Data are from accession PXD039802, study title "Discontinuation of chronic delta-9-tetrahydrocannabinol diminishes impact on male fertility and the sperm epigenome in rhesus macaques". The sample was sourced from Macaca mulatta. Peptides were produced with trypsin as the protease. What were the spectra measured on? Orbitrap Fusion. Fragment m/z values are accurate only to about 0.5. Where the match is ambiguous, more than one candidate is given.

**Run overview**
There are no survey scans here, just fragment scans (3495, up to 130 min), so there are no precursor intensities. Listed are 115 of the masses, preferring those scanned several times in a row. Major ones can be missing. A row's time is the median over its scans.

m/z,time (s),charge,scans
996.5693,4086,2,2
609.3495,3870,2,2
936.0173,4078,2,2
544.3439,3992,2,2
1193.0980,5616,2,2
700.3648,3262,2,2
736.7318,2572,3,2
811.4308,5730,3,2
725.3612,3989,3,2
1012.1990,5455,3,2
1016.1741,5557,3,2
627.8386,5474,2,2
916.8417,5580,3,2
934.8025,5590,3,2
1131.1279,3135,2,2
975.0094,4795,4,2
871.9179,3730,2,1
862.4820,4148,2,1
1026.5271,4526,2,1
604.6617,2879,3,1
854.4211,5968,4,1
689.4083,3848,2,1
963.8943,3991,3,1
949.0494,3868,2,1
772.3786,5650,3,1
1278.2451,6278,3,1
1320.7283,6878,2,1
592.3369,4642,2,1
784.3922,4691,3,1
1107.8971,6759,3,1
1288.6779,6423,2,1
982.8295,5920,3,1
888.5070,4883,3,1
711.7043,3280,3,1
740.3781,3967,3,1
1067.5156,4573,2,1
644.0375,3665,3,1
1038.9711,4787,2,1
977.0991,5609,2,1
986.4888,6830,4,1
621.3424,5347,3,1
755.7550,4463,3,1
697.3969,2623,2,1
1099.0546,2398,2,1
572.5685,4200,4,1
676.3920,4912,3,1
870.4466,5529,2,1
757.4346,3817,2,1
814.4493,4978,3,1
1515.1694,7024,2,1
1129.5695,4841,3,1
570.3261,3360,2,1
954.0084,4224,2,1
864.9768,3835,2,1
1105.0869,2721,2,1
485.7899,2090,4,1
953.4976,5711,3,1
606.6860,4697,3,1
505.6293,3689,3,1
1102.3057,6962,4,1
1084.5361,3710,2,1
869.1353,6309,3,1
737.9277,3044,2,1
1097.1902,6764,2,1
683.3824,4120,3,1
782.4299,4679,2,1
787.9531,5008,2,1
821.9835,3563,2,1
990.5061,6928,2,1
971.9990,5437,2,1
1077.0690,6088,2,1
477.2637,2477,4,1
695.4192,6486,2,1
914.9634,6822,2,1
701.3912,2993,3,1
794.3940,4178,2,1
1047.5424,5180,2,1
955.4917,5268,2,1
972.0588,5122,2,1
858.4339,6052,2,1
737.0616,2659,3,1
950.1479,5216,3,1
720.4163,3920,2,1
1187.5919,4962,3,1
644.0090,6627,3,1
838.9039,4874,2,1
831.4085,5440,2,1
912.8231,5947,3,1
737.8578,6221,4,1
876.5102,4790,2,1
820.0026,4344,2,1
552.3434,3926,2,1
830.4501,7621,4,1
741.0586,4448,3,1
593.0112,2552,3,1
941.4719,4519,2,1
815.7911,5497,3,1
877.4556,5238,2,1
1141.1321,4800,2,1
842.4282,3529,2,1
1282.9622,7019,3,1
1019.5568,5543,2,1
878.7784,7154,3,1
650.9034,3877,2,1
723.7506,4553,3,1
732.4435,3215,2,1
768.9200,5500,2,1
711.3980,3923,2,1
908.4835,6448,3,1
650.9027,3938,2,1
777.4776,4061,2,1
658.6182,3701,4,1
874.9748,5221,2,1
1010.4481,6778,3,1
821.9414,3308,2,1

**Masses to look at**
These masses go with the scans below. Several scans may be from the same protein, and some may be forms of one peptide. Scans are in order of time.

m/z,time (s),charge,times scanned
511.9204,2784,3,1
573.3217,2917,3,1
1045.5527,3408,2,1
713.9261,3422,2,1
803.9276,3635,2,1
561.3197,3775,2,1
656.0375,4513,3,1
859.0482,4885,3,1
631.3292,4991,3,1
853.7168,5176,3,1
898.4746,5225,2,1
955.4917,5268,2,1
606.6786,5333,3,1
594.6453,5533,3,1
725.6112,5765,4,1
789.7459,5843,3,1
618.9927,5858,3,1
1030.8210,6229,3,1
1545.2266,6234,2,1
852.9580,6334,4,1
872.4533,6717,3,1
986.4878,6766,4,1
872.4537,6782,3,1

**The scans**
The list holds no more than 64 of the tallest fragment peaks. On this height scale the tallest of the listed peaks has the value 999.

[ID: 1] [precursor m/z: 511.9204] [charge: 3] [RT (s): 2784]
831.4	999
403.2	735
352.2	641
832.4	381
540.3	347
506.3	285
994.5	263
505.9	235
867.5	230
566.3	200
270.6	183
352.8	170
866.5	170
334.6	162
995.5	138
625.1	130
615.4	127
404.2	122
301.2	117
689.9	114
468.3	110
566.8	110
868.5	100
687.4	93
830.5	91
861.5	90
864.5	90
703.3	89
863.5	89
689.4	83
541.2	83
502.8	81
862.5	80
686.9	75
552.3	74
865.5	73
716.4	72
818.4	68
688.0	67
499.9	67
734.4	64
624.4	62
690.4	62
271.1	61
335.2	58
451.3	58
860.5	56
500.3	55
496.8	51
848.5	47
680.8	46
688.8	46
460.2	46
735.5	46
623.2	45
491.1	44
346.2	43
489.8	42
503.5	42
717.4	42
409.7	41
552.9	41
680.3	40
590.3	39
Rank 1: [TMTpro]-YFTDYHGNGR - firm
Protein: VWFA domain-containing protein (LOC715292, F6Q2F7)
Ions assigned: 270.6 (y_5++), 346.2 (y_3), 352.2 (y_6++), 403.2 (y_4), 404.2 (y_4 isotope), 409.7 (y_7++), 460.2 (y_8++), 468.3 (b_1), 506.3 (prec-H2O+++), 540.3 (y_5), 541.2 (y_5 isotope), 566.3 (b_6++), 615.4 (b_2), 680.3 (b_9++), 703.3 (y_6), 716.4 (b_3), 717.4 (b_3 isotope), 818.4 (y_7), 831.4 (b_4), 832.4 (b_4 isotope), 994.5 (b_5), 995.5 (b_5 isotope)

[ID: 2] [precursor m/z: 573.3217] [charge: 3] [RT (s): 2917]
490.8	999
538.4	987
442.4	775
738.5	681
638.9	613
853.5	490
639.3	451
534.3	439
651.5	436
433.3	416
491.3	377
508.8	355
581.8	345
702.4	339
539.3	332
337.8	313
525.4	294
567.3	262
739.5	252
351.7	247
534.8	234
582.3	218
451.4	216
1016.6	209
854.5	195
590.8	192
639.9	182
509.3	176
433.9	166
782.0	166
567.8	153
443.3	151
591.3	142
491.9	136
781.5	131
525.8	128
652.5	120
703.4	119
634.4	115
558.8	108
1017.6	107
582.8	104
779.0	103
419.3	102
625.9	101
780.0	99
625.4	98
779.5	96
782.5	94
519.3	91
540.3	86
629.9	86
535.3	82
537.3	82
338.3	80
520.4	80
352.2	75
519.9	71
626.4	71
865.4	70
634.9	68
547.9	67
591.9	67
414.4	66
Rank 1: [TMTpro]-HPYYN[Deamidated]SISK[TMTpro] - firm
Protein: Phosphoglycerate mutase (PGAM2, G7MLE5)
Ions assigned: 351.7 (b_3++), 414.4 (a_1), 433.3 (b_4++ or y_1-H2O), 442.4 (b_1), 443.3 (b_1 isotope), 451.4 (y_1), 490.8 (b_5++), 508.8 (y_6++), 525.4 (b_6-H2O++), 534.3 (b_6++), 538.4 (y_2), 625.4 (b_8-H2O++), 638.9 (y_8++), 651.5 (y_3), 652.5 (y_3 isotope), 702.4 (b_3), 703.4 (b_3 isotope), 738.5 (y_4), 739.5 (y_4 isotope), 853.5 (y_5), 854.5 (y_5 isotope), 865.4 (b_4), 1016.6 (y_6), 1017.6 (y_6 isotope)

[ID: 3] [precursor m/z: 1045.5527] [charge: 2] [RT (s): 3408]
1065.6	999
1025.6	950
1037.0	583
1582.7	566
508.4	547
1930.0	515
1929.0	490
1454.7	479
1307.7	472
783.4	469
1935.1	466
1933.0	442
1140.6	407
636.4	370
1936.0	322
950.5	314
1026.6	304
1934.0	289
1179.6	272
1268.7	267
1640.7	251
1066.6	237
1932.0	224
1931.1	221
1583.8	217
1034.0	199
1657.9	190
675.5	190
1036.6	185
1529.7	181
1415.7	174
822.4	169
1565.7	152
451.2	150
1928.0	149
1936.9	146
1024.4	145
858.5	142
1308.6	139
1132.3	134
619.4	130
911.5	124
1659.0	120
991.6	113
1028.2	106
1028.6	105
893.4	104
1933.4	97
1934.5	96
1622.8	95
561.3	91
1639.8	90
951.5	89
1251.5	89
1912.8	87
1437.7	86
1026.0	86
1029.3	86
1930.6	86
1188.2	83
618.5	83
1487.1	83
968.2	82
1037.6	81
Rank 1: [TMTpro]-QQNFQDNQFQGK[TMTpro] - firm
Protein: Lipocalin 2 (LCN2, H9H4D4)
Ions assigned: 451.2 (y_1), 508.4 (y_2), 561.3 (b_2), 618.5 (y_3-H2O), 619.4 (y_3-NH3), 636.4 (y_3), 675.5 (b_3), 783.4 (y_4), 822.4 (b_4), 893.4 (y_5-H2O), 911.5 (y_5), 950.5 (b_5), 951.5 (b_5 isotope), 1025.6 (y_6), 1037.0 (prec-H2O++), 1065.6 (b_6), 1066.6 (b_6 isotope), 1140.6 (y_7), 1179.6 (b_7), 1251.5 (y_8-NH3), 1268.7 (y_8), 1307.7 (b_8), 1308.6 (b_8 isotope), 1415.7 (y_9), 1437.7 (b_9-NH3), 1454.7 (b_9), 1529.7 (y_10), 1565.7 (b_10-NH3), 1582.7 (b_10), 1583.8 (b_10 isotope), 1622.8 (b_11-NH3), 1639.8 (b_11), 1640.7 (y_11-NH3), 1657.9 (y_11), 1659.0 (y_11 isotope)

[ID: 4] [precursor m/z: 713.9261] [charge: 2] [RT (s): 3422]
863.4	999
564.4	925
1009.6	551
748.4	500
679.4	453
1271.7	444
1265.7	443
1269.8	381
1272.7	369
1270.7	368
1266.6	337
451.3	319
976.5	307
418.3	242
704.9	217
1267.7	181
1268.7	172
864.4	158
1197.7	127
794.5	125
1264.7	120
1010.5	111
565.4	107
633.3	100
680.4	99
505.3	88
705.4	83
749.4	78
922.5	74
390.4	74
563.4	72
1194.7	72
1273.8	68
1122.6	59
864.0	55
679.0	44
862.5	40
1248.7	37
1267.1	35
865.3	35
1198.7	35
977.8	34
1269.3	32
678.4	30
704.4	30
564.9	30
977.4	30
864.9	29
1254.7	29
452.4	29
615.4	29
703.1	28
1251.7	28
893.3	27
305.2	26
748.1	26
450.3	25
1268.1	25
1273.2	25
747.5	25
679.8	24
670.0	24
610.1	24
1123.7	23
Rank 1: [TMTpro]-LSQDDIK[TMTpro] - firm
Protein: 72 kDa type IV collagenase (MMP2, H9Z1R6)
Ions assigned: 390.4 (a_1), 418.3 (b_1), 451.3 (y_1), 452.4 (y_1 isotope), 505.3 (b_2), 564.4 (y_2), 615.4 (b_3-H2O), 633.3 (b_3), 679.4 (y_3), 704.9 (prec-H2O++), 748.4 (b_4), 749.4 (b_4 isotope), 794.5 (y_4), 863.4 (b_5), 922.5 (y_5), 976.5 (b_6), 977.4 (b_6 isotope), 1009.6 (y_6), 1010.5 (y_6 isotope)

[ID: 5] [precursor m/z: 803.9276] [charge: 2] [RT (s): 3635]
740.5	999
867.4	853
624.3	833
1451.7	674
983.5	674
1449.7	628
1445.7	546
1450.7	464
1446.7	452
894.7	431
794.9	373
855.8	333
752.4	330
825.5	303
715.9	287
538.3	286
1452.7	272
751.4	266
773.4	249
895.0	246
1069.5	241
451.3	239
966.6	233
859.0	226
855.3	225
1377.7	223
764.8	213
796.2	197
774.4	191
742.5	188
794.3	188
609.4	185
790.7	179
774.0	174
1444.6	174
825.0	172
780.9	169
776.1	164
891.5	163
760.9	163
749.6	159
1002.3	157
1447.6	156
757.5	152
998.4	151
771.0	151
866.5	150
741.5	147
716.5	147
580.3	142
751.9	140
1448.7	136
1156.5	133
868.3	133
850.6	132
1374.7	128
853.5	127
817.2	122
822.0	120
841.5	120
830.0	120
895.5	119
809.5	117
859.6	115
Rank 1: [TMTpro]-GFDQDMASK[TMTpro] - firm
Protein: Thioredoxin reductase 1, cytoplasmic (TXNRD1, A0A1D5RCJ8)
Ions assigned: 451.3 (y_1), 538.3 (y_2), 609.4 (y_3), 624.3 (b_3), 740.5 (y_4), 741.5 (y_4 isotope), 752.4 (b_4), 794.9 (prec-H2O++), 867.4 (b_5), 868.3 (b_5 isotope), 983.5 (y_6), 998.4 (b_6), 1069.5 (b_7), 1156.5 (b_8)

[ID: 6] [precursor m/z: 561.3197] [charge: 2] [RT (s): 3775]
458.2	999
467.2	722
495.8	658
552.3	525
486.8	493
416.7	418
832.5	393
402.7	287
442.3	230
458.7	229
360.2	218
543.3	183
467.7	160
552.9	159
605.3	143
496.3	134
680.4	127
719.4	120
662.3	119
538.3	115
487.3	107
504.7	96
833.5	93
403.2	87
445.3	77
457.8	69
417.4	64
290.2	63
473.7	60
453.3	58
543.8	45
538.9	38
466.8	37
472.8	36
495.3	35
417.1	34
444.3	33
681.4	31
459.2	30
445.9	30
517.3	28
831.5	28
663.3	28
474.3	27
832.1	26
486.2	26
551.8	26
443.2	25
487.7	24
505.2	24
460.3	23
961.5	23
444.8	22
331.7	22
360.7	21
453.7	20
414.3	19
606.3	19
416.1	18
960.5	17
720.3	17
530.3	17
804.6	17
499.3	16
Rank 1: [TMTpro]-HYGGLTGL - firm
Protein: Phosphoglycerate mutase (PGAM2, G7MLE5)
Ions assigned: 290.2 (y_3), 360.2 (b_4++), 403.2 (y_4), 416.7 (b_5++), 442.3 (b_1), 443.2 (b_1 isotope), 467.2 (b_6++), 495.8 (b_7++), 499.3 (y_6-H2O), 517.3 (y_6), 552.3 (prec-H2O++), 605.3 (b_2), 606.3 (b_2 isotope), 662.3 (b_3), 663.3 (b_3 isotope), 680.4 (y_7), 681.4 (y_7 isotope), 719.4 (b_4), 720.3 (b_4 isotope), 832.5 (b_5), 833.5 (b_5 isotope)

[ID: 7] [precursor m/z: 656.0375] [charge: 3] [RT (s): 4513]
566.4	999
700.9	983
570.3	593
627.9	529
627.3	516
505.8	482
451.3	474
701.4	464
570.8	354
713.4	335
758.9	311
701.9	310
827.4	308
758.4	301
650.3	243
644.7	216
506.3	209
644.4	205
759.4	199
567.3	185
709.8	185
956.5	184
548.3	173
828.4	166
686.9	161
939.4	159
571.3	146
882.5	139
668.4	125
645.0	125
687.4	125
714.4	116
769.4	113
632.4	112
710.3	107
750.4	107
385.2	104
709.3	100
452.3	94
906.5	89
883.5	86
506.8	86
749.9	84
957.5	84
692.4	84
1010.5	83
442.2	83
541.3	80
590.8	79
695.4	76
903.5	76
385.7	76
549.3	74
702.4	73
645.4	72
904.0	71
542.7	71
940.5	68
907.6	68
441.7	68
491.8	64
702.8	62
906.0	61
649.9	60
Rank 1: [TMTpro]-HVLDLQENFDK[TMTpro] - firm
Protein: VWFA domain-containing protein (LOC715292, F6Q2F7)
Ions assigned: 385.2 (b_4++), 441.7 (b_5++), 451.3 (y_1), 452.3 (y_1 isotope), 505.8 (b_6++), 541.3 (b_2), 542.7 (y_6++), 548.3 (y_2-H2O), 566.4 (y_2), 567.3 (y_2 isotope), 570.3 (b_7++), 627.3 (b_8++), 650.3 (prec-H2O+++), 695.4 (y_3-H2O), 700.9 (b_9++), 713.4 (y_3), 714.4 (y_3 isotope), 758.9 (b_10++), 769.4 (b_4), 827.4 (y_4), 828.4 (y_4 isotope), 882.5 (b_5), 883.5 (b_5 isotope), 956.5 (y_5), 957.5 (y_5 isotope), 1010.5 (b_6)

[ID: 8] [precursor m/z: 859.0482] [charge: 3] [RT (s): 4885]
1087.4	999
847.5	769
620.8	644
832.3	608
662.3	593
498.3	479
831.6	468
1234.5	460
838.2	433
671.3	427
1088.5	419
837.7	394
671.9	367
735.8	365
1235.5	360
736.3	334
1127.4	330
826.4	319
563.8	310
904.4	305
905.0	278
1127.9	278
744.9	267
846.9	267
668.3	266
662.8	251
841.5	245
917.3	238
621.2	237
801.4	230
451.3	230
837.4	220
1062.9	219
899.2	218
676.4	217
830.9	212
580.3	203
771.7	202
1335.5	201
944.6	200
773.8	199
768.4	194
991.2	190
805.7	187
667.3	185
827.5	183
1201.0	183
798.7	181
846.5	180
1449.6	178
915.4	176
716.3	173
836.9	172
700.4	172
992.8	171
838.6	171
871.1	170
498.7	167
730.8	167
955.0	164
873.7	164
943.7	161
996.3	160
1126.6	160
Rank 1: [TMTpro]-HSFTM[Oxidation]AMNTFGDM[Oxidation]TSEEFR - good
Protein: Cathepsin L (CTSL, F6VSF4)
Ions assigned: 451.3 (y_3), 498.3 (b_6++), 563.8 (b_7++), 580.3 (y_4), 620.8 (b_8++), 667.3 (y_5), 668.3 (y_11++), 671.3 (b_9++), 676.4 (b_3), 744.9 (b_10++), 768.4 (y_6), 773.8 (b_11++), 826.4 (y_14++), 830.9 (b_12++), 904.4 (b_13++), 915.4 (y_7), 955.0 (b_14++), 1062.9 (b_16++), 1087.4 (y_9), 1088.5 (y_9 isotope), 1126.6 (b_7), 1127.4 (b_17++), 1201.0 (b_18++), 1234.5 (y_10), 1235.5 (y_10 isotope), 1335.5 (y_11), 1449.6 (y_12)

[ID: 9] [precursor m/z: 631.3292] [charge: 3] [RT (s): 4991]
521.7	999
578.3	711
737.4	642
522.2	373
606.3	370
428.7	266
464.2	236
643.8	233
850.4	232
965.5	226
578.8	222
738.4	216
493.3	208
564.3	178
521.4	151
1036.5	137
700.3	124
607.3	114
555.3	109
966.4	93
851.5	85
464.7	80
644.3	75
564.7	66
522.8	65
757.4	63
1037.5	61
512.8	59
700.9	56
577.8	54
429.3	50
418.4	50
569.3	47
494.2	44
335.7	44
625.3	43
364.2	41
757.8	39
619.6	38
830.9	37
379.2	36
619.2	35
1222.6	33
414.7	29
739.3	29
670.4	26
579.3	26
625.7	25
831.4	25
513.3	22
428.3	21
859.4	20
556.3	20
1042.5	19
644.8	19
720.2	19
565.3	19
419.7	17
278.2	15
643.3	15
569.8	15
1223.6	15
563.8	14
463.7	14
Rank 1: [TMTpro]-IHDGEADIMINFGR - firm
Protein: 72 kDa type IV collagenase (MMP2, H9Z1R6)
Ions assigned: 335.7 (b_3++), 364.2 (b_4++), 379.2 (y_3), 418.4 (b_1), 428.7 (b_5++), 464.2 (b_6++), 493.3 (y_4), 494.2 (y_4 isotope), 512.8 (b_7-H2O++), 521.7 (b_7++), 555.3 (b_2), 556.3 (b_2 isotope), 569.3 (b_8-H2O++), 578.3 (b_8++), 606.3 (y_5), 607.3 (y_5 isotope), 625.3 (prec-H2O+++), 643.8 (b_9++), 670.4 (b_3), 700.3 (b_10++), 737.4 (y_6), 738.4 (y_6 isotope), 757.4 (b_11++), 830.9 (b_12++), 850.4 (y_7), 851.5 (y_7 isotope), 859.4 (b_13++), 965.5 (y_8), 966.4 (y_8 isotope), 1036.5 (y_9), 1037.5 (y_9 isotope), 1042.5 (b_7), 1222.6 (y_11), 1223.6 (y_11 isotope)

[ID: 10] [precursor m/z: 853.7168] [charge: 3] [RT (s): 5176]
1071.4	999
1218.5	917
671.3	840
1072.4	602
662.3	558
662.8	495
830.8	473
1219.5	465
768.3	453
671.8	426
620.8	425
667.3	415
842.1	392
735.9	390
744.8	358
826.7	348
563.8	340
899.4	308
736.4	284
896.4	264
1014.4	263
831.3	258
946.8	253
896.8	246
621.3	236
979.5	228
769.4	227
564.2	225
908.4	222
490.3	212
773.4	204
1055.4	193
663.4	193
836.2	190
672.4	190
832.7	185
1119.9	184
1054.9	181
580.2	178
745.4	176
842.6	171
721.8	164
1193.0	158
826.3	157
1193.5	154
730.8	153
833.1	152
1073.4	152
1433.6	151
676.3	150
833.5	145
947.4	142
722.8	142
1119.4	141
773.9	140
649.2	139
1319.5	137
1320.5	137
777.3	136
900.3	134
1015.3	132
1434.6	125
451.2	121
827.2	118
Relative to scan 8, this peptide measures about 15.99 Da lighter. Shared peaks include scan 8's b_10++, b_11++, b_12++, y_3, y_4, y_5, y_6 and y_14++. Shifted by that mass, divided by the ion's charge: that scan's b_6++ to 490.3, b_13++ to 896.4, b_14++ to 946.8, b_16++ to 1054.9, b_17++ to 1119.9.
Rank 1: [TMTpro]-HSFTMAM[Oxidation]NTFGDMTSEEFR - firm
Protein: Cathepsin L (CTSL, F6VSF4)
Ions assigned: 451.2 (y_3), 490.3 (b_6++), 563.8 (b_7++), 580.2 (y_4), 620.8 (b_8++), 649.2 (y_5-H2O), 662.3 (b_9-H2O++), 667.3 (y_5), 671.3 (b_9++), 676.3 (b_3), 735.9 (b_10-H2O++), 744.8 (b_10++), 768.3 (y_6), 769.4 (y_6 isotope), 773.4 (b_11++), 777.3 (b_4), 826.7 (y_14++), 830.8 (b_12++), 896.4 (b_13++), 899.4 (y_7), 900.3 (y_7 isotope), 908.4 (b_5), 946.8 (b_14++), 979.5 (b_6), 1014.4 (y_8), 1015.3 (y_8 isotope), 1054.9 (b_16++), 1071.4 (y_9), 1072.4 (y_9 isotope), 1119.9 (b_17++), 1193.0 (b_18++), 1218.5 (y_10), 1219.5 (y_10 isotope), 1319.5 (y_11), 1320.5 (y_11 isotope), 1433.6 (y_12), 1434.6 (y_12 isotope)

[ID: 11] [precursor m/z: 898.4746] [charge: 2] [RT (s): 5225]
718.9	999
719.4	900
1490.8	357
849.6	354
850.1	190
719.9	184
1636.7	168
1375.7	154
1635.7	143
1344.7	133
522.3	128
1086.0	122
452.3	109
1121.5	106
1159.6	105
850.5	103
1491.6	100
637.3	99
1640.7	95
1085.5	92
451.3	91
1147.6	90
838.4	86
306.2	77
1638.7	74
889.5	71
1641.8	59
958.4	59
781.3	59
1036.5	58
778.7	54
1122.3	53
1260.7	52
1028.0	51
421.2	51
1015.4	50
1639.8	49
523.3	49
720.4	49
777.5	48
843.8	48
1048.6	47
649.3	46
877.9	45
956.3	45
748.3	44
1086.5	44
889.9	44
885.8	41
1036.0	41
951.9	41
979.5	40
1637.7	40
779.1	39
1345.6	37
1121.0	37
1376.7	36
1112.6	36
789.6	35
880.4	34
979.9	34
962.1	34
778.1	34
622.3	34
Rank 1: [TMTpro]-FGQGSGPIVLDDMR - firm
Protein: a variant or close relative of SRCR domain-containing protein (F7HB63)
Ions assigned: 306.2 (y_2), 421.2 (y_3), 452.3 (b_1), 637.3 (b_3), 649.3 (y_5), 748.3 (y_6), 781.3 (b_5), 838.4 (b_6), 889.5 (prec-H2O++), 958.4 (y_8), 1015.4 (y_9), 1048.6 (b_8), 1085.5 (y_10-NH3), 1147.6 (b_9), 1159.6 (y_11), 1260.7 (b_10), 1344.7 (y_13), 1345.6 (y_13 isotope), 1375.7 (b_11), 1376.7 (b_11 isotope), 1490.8 (b_12), 1491.6 (b_12 isotope)

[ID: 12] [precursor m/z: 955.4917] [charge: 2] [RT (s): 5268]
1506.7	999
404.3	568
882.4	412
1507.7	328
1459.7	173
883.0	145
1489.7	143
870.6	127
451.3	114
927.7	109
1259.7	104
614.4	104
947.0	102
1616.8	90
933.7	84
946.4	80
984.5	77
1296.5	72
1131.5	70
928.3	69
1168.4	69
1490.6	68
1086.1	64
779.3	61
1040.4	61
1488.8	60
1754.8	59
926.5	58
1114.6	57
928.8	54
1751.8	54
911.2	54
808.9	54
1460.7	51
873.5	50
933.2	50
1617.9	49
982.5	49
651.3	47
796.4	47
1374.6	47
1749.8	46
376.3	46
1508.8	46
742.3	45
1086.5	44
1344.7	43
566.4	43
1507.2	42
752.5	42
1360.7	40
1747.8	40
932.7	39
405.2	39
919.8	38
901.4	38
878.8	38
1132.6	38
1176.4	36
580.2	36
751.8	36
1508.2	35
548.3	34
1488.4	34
Rank 1: [TMTpro]-VPLQQNFQDNQFQ - firm
Protein: Lipocalin 2 (LCN2, H9H4D4)
Ions assigned: 376.3 (a_1), 404.3 (b_1), 614.4 (b_3), 651.3 (y_5), 779.3 (y_6), 870.6 (b_5), 926.5 (y_7), 984.5 (b_6), 1040.4 (y_8), 1114.6 (b_7-NH3), 1131.5 (b_7), 1132.6 (b_7 isotope), 1168.4 (y_9), 1259.7 (b_8), 1296.5 (y_10), 1374.6 (b_9), 1488.8 (b_10), 1489.7 (y_12-NH3), 1490.6 (y_12-NH3 isotope), 1506.7 (y_12), 1616.8 (b_11), 1617.9 (b_11 isotope)

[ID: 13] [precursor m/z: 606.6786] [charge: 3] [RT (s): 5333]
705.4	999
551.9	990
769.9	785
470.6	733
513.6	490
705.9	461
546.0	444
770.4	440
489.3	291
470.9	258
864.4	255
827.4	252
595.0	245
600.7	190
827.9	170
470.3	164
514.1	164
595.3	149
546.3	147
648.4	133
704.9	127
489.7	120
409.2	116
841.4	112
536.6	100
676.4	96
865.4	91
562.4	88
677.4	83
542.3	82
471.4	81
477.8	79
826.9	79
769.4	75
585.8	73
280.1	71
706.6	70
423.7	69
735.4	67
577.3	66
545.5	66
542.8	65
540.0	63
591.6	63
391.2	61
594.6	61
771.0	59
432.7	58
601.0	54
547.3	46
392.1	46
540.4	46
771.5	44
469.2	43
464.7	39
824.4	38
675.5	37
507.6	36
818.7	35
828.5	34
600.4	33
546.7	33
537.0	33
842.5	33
Rank 1: [TMTpro]-ELTSELK[TMTpro]ENF - firm
Protein: Lipocalin 2 (LCN2, H9H4D4)
Ions assigned: 280.1 (y_2), 391.2 (y_3-H2O), 409.2 (y_3), 477.8 (y_5++), 489.3 (b_6++), 542.3 (y_6++), 585.8 (y_7++), 600.7 (prec-H2O+++), 648.4 (b_3), 705.4 (b_7++), 735.4 (b_4), 769.9 (b_8++), 827.4 (b_9++), 841.4 (y_4), 842.5 (y_4 isotope), 864.4 (b_5), 865.4 (b_5 isotope)

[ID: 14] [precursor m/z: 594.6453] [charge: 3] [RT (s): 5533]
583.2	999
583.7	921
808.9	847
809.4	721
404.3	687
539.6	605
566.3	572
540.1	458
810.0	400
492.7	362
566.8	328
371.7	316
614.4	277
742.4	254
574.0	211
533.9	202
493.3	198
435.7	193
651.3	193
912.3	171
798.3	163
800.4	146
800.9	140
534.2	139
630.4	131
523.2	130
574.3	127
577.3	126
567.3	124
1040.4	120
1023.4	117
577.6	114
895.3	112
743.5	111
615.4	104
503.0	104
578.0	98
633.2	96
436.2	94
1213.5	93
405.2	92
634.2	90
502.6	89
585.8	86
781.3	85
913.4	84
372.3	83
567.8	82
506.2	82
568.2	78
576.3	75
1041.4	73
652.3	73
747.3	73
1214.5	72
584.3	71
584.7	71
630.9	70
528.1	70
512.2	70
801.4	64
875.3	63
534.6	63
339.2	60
Against scan 12, the neutral mass is about 128.05 Da lighter. The peaks in common include scan 12's b_1 and b_3. Shifted by that mass: scan 12's b_5 to 742.4 (b_4 here), y_5 to 523.2 (y_4 here), y_6 to 651.3 (y_5 here), y_7 to 798.3 (y_6 here), y_8 to 912.3 (y_7 here).
Rank 1: [TMTpro]-VPLQQNFQDNQF - good
Protein: Lipocalin 2 (LCN2, H9H4D4)
Ions assigned: 371.7 (b_4++), 404.3 (b_1), 405.2 (b_1 isotope), 492.7 (b_6++), 506.2 (y_4-NH3), 523.2 (y_4), 566.3 (b_7++), 614.4 (b_3), 615.4 (b_3 isotope), 630.4 (b_8++), 633.2 (y_5-H2O), 651.3 (y_5), 652.3 (y_5 isotope), 742.4 (b_4), 743.5 (b_4 isotope), 781.3 (y_6-NH3), 798.3 (y_6), 808.9 (b_11++), 912.3 (y_7), 913.4 (y_7 isotope), 1023.4 (y_8-NH3), 1040.4 (y_8), 1041.4 (y_8 isotope)

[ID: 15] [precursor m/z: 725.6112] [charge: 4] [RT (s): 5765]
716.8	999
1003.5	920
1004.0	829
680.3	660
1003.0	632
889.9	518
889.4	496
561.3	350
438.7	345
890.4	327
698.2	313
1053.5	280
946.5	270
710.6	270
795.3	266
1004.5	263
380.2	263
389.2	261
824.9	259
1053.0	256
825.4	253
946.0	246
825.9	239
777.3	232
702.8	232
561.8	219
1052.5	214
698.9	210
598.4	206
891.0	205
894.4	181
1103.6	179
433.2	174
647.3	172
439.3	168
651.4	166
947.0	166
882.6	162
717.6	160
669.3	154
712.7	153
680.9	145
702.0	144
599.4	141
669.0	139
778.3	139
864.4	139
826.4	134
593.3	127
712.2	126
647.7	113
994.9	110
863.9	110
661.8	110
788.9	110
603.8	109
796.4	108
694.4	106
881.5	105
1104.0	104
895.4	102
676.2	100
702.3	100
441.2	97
Rank 1: unidentified

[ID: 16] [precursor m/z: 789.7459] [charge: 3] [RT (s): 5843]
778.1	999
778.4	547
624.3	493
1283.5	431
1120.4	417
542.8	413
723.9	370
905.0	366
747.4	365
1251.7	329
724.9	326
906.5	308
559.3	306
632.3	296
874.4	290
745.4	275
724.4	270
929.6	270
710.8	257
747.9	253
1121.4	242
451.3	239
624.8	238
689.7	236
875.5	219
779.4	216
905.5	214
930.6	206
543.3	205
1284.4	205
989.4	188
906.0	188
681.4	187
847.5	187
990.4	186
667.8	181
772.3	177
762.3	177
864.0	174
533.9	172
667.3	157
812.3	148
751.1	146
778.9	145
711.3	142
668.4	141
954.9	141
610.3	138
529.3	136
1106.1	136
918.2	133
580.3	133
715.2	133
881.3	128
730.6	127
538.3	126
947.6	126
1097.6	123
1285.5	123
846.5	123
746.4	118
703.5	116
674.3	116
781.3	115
Rank 1: [TMTpro]-TILLTTHYMDEADVLGDR - firm
Protein: ABC transporter domain-containing protein (A0A5F8AR55)
Ions assigned: 542.8 (b_7++), 559.3 (y_5), 624.3 (b_8++), 632.3 (b_3), 674.3 (y_6), 710.8 (y_12++), 745.4 (y_7 or b_4), 747.4 (b_10++), 812.3 (y_14++ or b_11++), 846.5 (b_5), 847.5 (b_12++), 874.4 (y_8), 905.0 (b_13++), 929.6 (b_6-H2O), 930.6 (b_6-H2O isotope), 947.6 (b_6), 954.9 (b_14++), 989.4 (y_9), 1120.4 (y_10), 1121.4 (y_10 isotope), 1283.5 (y_11), 1284.4 (y_11 isotope)

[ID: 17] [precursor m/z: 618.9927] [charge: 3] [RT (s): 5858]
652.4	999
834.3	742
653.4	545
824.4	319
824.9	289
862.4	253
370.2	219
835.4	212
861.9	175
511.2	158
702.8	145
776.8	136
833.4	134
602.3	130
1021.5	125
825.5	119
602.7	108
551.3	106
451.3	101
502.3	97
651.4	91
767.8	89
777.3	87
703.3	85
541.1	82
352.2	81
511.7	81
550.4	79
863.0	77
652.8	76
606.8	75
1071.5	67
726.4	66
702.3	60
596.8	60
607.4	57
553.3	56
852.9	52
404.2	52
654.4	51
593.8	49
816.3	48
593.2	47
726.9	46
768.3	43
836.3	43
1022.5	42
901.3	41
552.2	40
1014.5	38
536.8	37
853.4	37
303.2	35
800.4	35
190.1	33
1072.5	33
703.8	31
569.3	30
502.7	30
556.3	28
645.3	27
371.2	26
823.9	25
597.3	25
Rank 1: [TMTpro]-TFVPGSQPGEFTLGN - firm
Protein: Lipocalin 2 (LCN2, H9H4D4)
Ions assigned: 190.1 (y_2), 303.2 (y_3), 404.2 (y_4), 502.3 (b_7-H2O++), 511.2 (b_7++), 551.3 (y_5), 552.2 (y_5 isotope), 553.3 (b_2), 652.4 (b_3), 652.8 (b_10++), 726.4 (b_11++), 767.8 (b_12-H2O++), 776.8 (b_12++), 824.4 (b_13-H2O++), 833.4 (b_13++), 834.3 (y_8), 835.4 (y_8 isotope), 862.4 (b_14++), 1021.5 (b_7), 1022.5 (b_7 isotope)

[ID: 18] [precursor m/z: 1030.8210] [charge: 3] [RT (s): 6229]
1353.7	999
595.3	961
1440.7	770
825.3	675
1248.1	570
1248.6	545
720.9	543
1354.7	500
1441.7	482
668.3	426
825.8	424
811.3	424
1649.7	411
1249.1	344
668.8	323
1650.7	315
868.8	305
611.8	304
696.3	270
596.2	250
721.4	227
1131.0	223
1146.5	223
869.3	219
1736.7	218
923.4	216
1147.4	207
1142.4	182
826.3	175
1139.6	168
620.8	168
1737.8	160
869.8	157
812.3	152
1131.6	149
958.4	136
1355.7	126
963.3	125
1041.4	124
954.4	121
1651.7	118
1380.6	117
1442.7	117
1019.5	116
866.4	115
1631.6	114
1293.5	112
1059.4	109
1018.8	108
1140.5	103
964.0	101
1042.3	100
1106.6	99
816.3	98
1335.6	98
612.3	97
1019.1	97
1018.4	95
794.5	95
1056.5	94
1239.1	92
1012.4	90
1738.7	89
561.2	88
Rank 1: [TMTpro]-ITFQESETLSPGDSFSTFDTPYC[Carbamidomethyl]R at M+1 - firm
Protein: Omega-amidase NIT2 (NIT2, A0A1D5QLX2)
Ions assigned: 595.3 (y_4), 596.2 (y_4 isotope), 620.8 (b_8++), 696.3 (y_5), 720.9 (b_10++), 794.5 (b_4), 811.3 (y_6), 812.3 (y_6 isotope), 816.3 (y_14-H2O++), 825.3 (y_14++), 868.8 (y_15++), 923.4 (b_5), 958.4 (y_7), 1041.4 (y_8-H2O), 1042.3 (y_8-H2O isotope), 1059.4 (y_8), 1131.0 (b_18-H2O++), 1139.6 (b_7), 1140.5 (b_7 isotope), 1146.5 (y_9), 1239.1 (b_20-H2O++), 1248.1 (b_20++), 1293.5 (y_10), 1335.6 (b_9-H2O), 1353.7 (b_9), 1354.7 (b_9 isotope), 1380.6 (y_11), 1440.7 (b_10), 1441.7 (b_10 isotope), 1631.6 (y_14-H2O), 1649.7 (y_14), 1650.7 (y_14 isotope), 1736.7 (y_15), 1737.8 (y_15 isotope)

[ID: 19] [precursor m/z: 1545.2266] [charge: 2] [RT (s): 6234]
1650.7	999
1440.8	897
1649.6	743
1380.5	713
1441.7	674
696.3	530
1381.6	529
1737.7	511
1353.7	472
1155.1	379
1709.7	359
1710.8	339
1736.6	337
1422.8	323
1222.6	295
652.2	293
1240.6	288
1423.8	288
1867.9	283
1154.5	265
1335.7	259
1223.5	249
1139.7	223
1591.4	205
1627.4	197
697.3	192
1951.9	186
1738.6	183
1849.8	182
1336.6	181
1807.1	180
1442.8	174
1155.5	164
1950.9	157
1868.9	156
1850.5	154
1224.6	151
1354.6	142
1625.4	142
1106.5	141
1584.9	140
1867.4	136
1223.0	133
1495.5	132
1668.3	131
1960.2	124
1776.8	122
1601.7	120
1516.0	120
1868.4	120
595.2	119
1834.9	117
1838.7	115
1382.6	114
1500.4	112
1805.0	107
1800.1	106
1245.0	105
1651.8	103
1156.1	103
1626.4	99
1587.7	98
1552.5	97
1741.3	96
Rank 1: [TMTpro]-ITFQESETLSPGDSFSTFDTPYC[Carbamidomethyl]R - good
Protein: Omega-amidase NIT2 (NIT2, A0A1D5QLX2)
Ions assigned: 595.2 (y_4), 696.3 (y_5), 697.3 (y_5 isotope), 1139.7 (b_7), 1222.6 (b_8-H2O), 1240.6 (b_8), 1335.7 (b_9-H2O), 1353.7 (b_9), 1354.6 (b_9 isotope), 1380.5 (y_11), 1381.6 (y_11 isotope), 1422.8 (b_10-H2O), 1423.8 (b_10-H2O isotope), 1440.8 (b_10), 1441.7 (b_10 isotope), 1495.5 (y_12), 1552.5 (y_13), 1649.6 (y_14), 1709.7 (b_13), 1710.8 (b_13 isotope), 1736.6 (y_15), 1849.8 (y_16), 1950.9 (y_17), 1951.9 (y_17 isotope)

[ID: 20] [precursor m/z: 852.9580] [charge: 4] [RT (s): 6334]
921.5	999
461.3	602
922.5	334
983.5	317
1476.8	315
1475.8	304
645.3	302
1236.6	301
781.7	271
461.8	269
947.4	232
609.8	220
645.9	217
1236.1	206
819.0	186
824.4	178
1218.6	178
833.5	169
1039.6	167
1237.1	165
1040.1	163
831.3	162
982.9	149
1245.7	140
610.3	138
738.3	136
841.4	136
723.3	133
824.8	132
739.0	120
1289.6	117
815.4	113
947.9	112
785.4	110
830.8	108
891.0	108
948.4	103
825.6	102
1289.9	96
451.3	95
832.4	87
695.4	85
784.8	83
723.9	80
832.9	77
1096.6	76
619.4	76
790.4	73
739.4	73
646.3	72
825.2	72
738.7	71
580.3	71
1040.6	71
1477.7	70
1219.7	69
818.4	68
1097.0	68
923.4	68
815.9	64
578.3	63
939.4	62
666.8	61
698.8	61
Rank 1: [TMTpro]-SQVTLNNNGYDGIVIAINPSIPEDEK[TMTpro] - good
Protein: VWFA domain-containing protein (LOC715292, F6Q2F7)
Ions assigned: 451.3 (y_1), 461.3 (y_5++), 580.3 (y_2), 609.8 (y_8++), 619.4 (b_3), 666.8 (y_9++), 695.4 (y_3), 723.3 (y_10++), 815.4 (b_5-H2O or y_12++), 824.4 (y_4), 833.5 (b_5), 841.4 (b_13++), 921.5 (y_5), 922.5 (y_5 isotope), 947.4 (b_6 or b_15++), 982.9 (b_16++), 1039.6 (b_17++), 1096.6 (b_18++), 1218.6 (y_8), 1219.7 (y_8 isotope)

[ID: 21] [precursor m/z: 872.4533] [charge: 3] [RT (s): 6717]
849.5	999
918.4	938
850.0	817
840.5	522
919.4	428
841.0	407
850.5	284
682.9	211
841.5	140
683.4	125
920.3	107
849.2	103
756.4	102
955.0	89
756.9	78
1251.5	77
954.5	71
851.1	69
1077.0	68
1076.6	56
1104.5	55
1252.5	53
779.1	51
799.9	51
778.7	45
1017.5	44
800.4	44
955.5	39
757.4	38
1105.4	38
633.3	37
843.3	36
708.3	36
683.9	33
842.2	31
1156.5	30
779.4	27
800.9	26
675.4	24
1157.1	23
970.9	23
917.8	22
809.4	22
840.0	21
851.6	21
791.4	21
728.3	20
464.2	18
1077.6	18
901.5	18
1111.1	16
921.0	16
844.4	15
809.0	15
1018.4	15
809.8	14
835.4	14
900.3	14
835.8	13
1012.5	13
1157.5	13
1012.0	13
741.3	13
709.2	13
Rank 1: [TMTpro]-SLGLPENHIVFSVPIDQ[Deamidated]C[Carbamidomethyl]IDG - good
Protein: Lipocalin 2 (LCN2, H9H4D4)
Ions assigned: 633.3 (b_9++), 675.4 (b_4), 682.9 (b_10++), 708.3 (y_6), 709.2 (y_6 isotope), 756.4 (b_11++), 799.9 (b_12++), 840.5 (b_13-H2O++), 849.5 (b_13++), 918.4 (y_8), 919.4 (y_8 isotope), 955.0 (b_15++), 970.9 (y_17++), 1017.5 (y_9), 1018.4 (y_9 isotope), 1076.6 (b_17++), 1104.5 (y_10), 1105.4 (y_10 isotope), 1156.5 (b_18++), 1251.5 (y_11), 1252.5 (y_11 isotope)

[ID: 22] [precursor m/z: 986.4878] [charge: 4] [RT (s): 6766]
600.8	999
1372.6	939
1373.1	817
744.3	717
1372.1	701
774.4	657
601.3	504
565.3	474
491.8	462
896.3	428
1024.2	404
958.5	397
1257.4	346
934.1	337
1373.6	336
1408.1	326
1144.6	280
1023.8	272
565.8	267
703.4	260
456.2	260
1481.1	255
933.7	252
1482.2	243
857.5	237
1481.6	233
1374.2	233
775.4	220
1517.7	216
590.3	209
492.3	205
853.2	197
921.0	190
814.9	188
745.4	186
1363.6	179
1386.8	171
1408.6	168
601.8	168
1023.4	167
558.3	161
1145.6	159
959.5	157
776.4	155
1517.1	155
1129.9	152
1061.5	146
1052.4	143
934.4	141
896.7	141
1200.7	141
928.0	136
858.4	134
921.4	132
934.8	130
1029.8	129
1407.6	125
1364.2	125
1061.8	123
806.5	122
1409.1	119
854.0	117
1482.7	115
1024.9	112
Rank 1: [TMTpro]-DGLLAHAFAPGTGVGGDSHFDDDELWTLGEGQVVR - firm
Protein: 72 kDa type IV collagenase (MMP2, H9Z1R6)
Ions assigned: 456.2 (b_6++), 491.8 (b_7++), 558.3 (y_5), 565.3 (b_8++), 590.3 (b_3), 600.8 (b_9++), 703.4 (b_4), 744.3 (y_7), 745.4 (y_7 isotope), 774.4 (b_5), 775.4 (b_5 isotope), 806.5 (b_14++), 857.5 (y_8), 858.4 (y_8 isotope), 896.3 (b_24+++), 921.0 (b_17++), 934.1 (b_25+++), 958.5 (y_9), 959.5 (y_9 isotope), 1024.2 (b_19-H2O++), 1029.8 (b_27+++), 1052.4 (y_18++), 1144.6 (y_10), 1145.6 (y_10 isotope), 1200.7 (b_9), 1372.6 (y_26++), 1386.8 (y_12), 1408.1 (y_27++), 1481.1 (y_28++), 1517.1 (y_29++)

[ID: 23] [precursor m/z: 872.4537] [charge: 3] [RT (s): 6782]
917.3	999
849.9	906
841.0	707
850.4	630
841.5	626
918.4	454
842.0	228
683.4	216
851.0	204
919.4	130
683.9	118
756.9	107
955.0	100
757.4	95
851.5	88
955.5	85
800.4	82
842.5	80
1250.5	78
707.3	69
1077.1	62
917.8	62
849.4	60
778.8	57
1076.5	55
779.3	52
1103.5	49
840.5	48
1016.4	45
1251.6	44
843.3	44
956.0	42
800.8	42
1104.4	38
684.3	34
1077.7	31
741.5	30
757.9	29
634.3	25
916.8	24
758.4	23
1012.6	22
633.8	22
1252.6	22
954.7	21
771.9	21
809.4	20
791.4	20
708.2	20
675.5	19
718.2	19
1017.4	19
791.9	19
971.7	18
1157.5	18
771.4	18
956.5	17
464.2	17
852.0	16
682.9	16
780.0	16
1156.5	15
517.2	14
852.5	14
Same precursor as scan 21. A modification may sit on another residue here, which would move the fragments between the two sites. The peaks in common include scan 21's b_9++, b_10++, b_13++, b_15++ and b_17++.
Rank 1: [TMTpro]-SLGLPEN[Deamidated]HIVFSVPIDQC[Carbamidomethyl]IDG - fair
Protein: Lipocalin 2 (LCN2, H9H4D4), if the peptide is right
Ions assigned: 633.8 (b_9++), 683.4 (b_10++), 707.3 (y_6), 708.2 (y_6 isotope), 756.9 (b_11++), 800.4 (y_14++ or b_12++), 841.0 (b_13-H2O++), 849.9 (b_13++), 917.3 (y_8), 955.0 (b_15++), 1012.6 (b_16++), 1076.5 (b_17++), 1103.5 (y_10), 1104.4 (y_10 isotope), 1250.5 (y_11), 1251.6 (y_11 isotope)

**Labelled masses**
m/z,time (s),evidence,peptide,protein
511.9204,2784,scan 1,[TMTpro]-YFTDYHGNGR,VWFA domain-containing protein (F6Q2F7)
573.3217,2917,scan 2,[TMTpro]-HPYYN[Deamidated]SISK[TMTpro],PGAM2
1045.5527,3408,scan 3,[TMTpro]-QQNFQDNQFQGK[TMTpro],LCN2
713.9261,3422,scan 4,[TMTpro]-LSQDDIK[TMTpro],MMP2
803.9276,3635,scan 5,[TMTpro]-GFDQDMASK[TMTpro],TXNRD1
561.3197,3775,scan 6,[TMTpro]-HYGGLTGL,PGAM2
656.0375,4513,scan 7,[TMTpro]-HVLDLQENFDK[TMTpro],VWFA domain-containing protein (F6Q2F7)
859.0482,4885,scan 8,[TMTpro]-HSFTM[Oxidation]AMNTFGDM[Oxidation]TSEEFR,CTSL
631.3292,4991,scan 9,[TMTpro]-IHDGEADIMINFGR,MMP2
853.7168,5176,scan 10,[TMTpro]-HSFTMAM[Oxidation]NTFGDMTSEEFR,CTSL
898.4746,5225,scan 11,[TMTpro]-FGQGSGPIVLDDMR,a variant or close relative of SRCR domain-containing protein (F7HB63)
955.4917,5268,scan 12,[TMTpro]-VPLQQNFQDNQFQ,LCN2
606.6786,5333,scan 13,[TMTpro]-ELTSELK[TMTpro]ENF,LCN2
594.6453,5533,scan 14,[TMTpro]-VPLQQNFQDNQF,LCN2
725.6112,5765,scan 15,no label,-
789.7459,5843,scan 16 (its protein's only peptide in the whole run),[TMTpro]-TILLTTHYMDEADVLGDR,ABC transporter domain-containing protein (A0A5F8AR55) (rests on one peptide)
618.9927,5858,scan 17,[TMTpro]-TFVPGSQPGEFTLGN,LCN2
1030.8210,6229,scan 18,[TMTpro]-ITFQESETLSPGDSFSTFDTPYC[Carbamidomethyl]R at M+1,NIT2
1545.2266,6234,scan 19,[TMTpro]-ITFQESETLSPGDSFSTFDTPYC[Carbamidomethyl]R,NIT2
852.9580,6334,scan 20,[TMTpro]-SQVTLNNNGYDGIVIAINPSIPEDEK[TMTpro],VWFA domain-containing protein (F6Q2F7)
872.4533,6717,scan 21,[TMTpro]-SLGLPENHIVFSVPIDQ[Deamidated]C[Carbamidomethyl]IDG,LCN2
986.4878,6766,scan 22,[TMTpro]-DGLLAHAFAPGTGVGGDSHFDDDELWTLGEGQVVR,MMP2
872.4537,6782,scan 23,[TMTpro]-SLGLPEN[Deamidated]HIVFSVPIDQC[Carbamidomethyl]IDG (uncertain),"LCN2, if the peptide is right"

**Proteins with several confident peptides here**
- Scans 1, 7 and 20: 3 peptides of VWFA domain-containing protein (LOC715292, F6Q2F7). These scans cover residues 63-88, 710-719 and 842-852 of its 944 residues.
- Scans 2 and 6: 2 peptides of Phosphoglycerate mutase (PGAM2, G7MLE5). These scans cover residues 91-98 and 130-138 of its 253 residues.
- Scans 3, 12, 13, 14, 17 and 21: 6 peptides of Lipocalin 2 (LCN2, H9H4D4). These scans cover residues 75-89, 141-155, 202-211 and 217-237 of its 237 residues. Scan 23 may belong here too.
- Scans 4, 9 and 22: 3 peptides of 72 kDa type IV collagenase (MMP2, H9Z1R6). These scans cover residues 162-175, 188-222 and 433-439 of its 660 residues.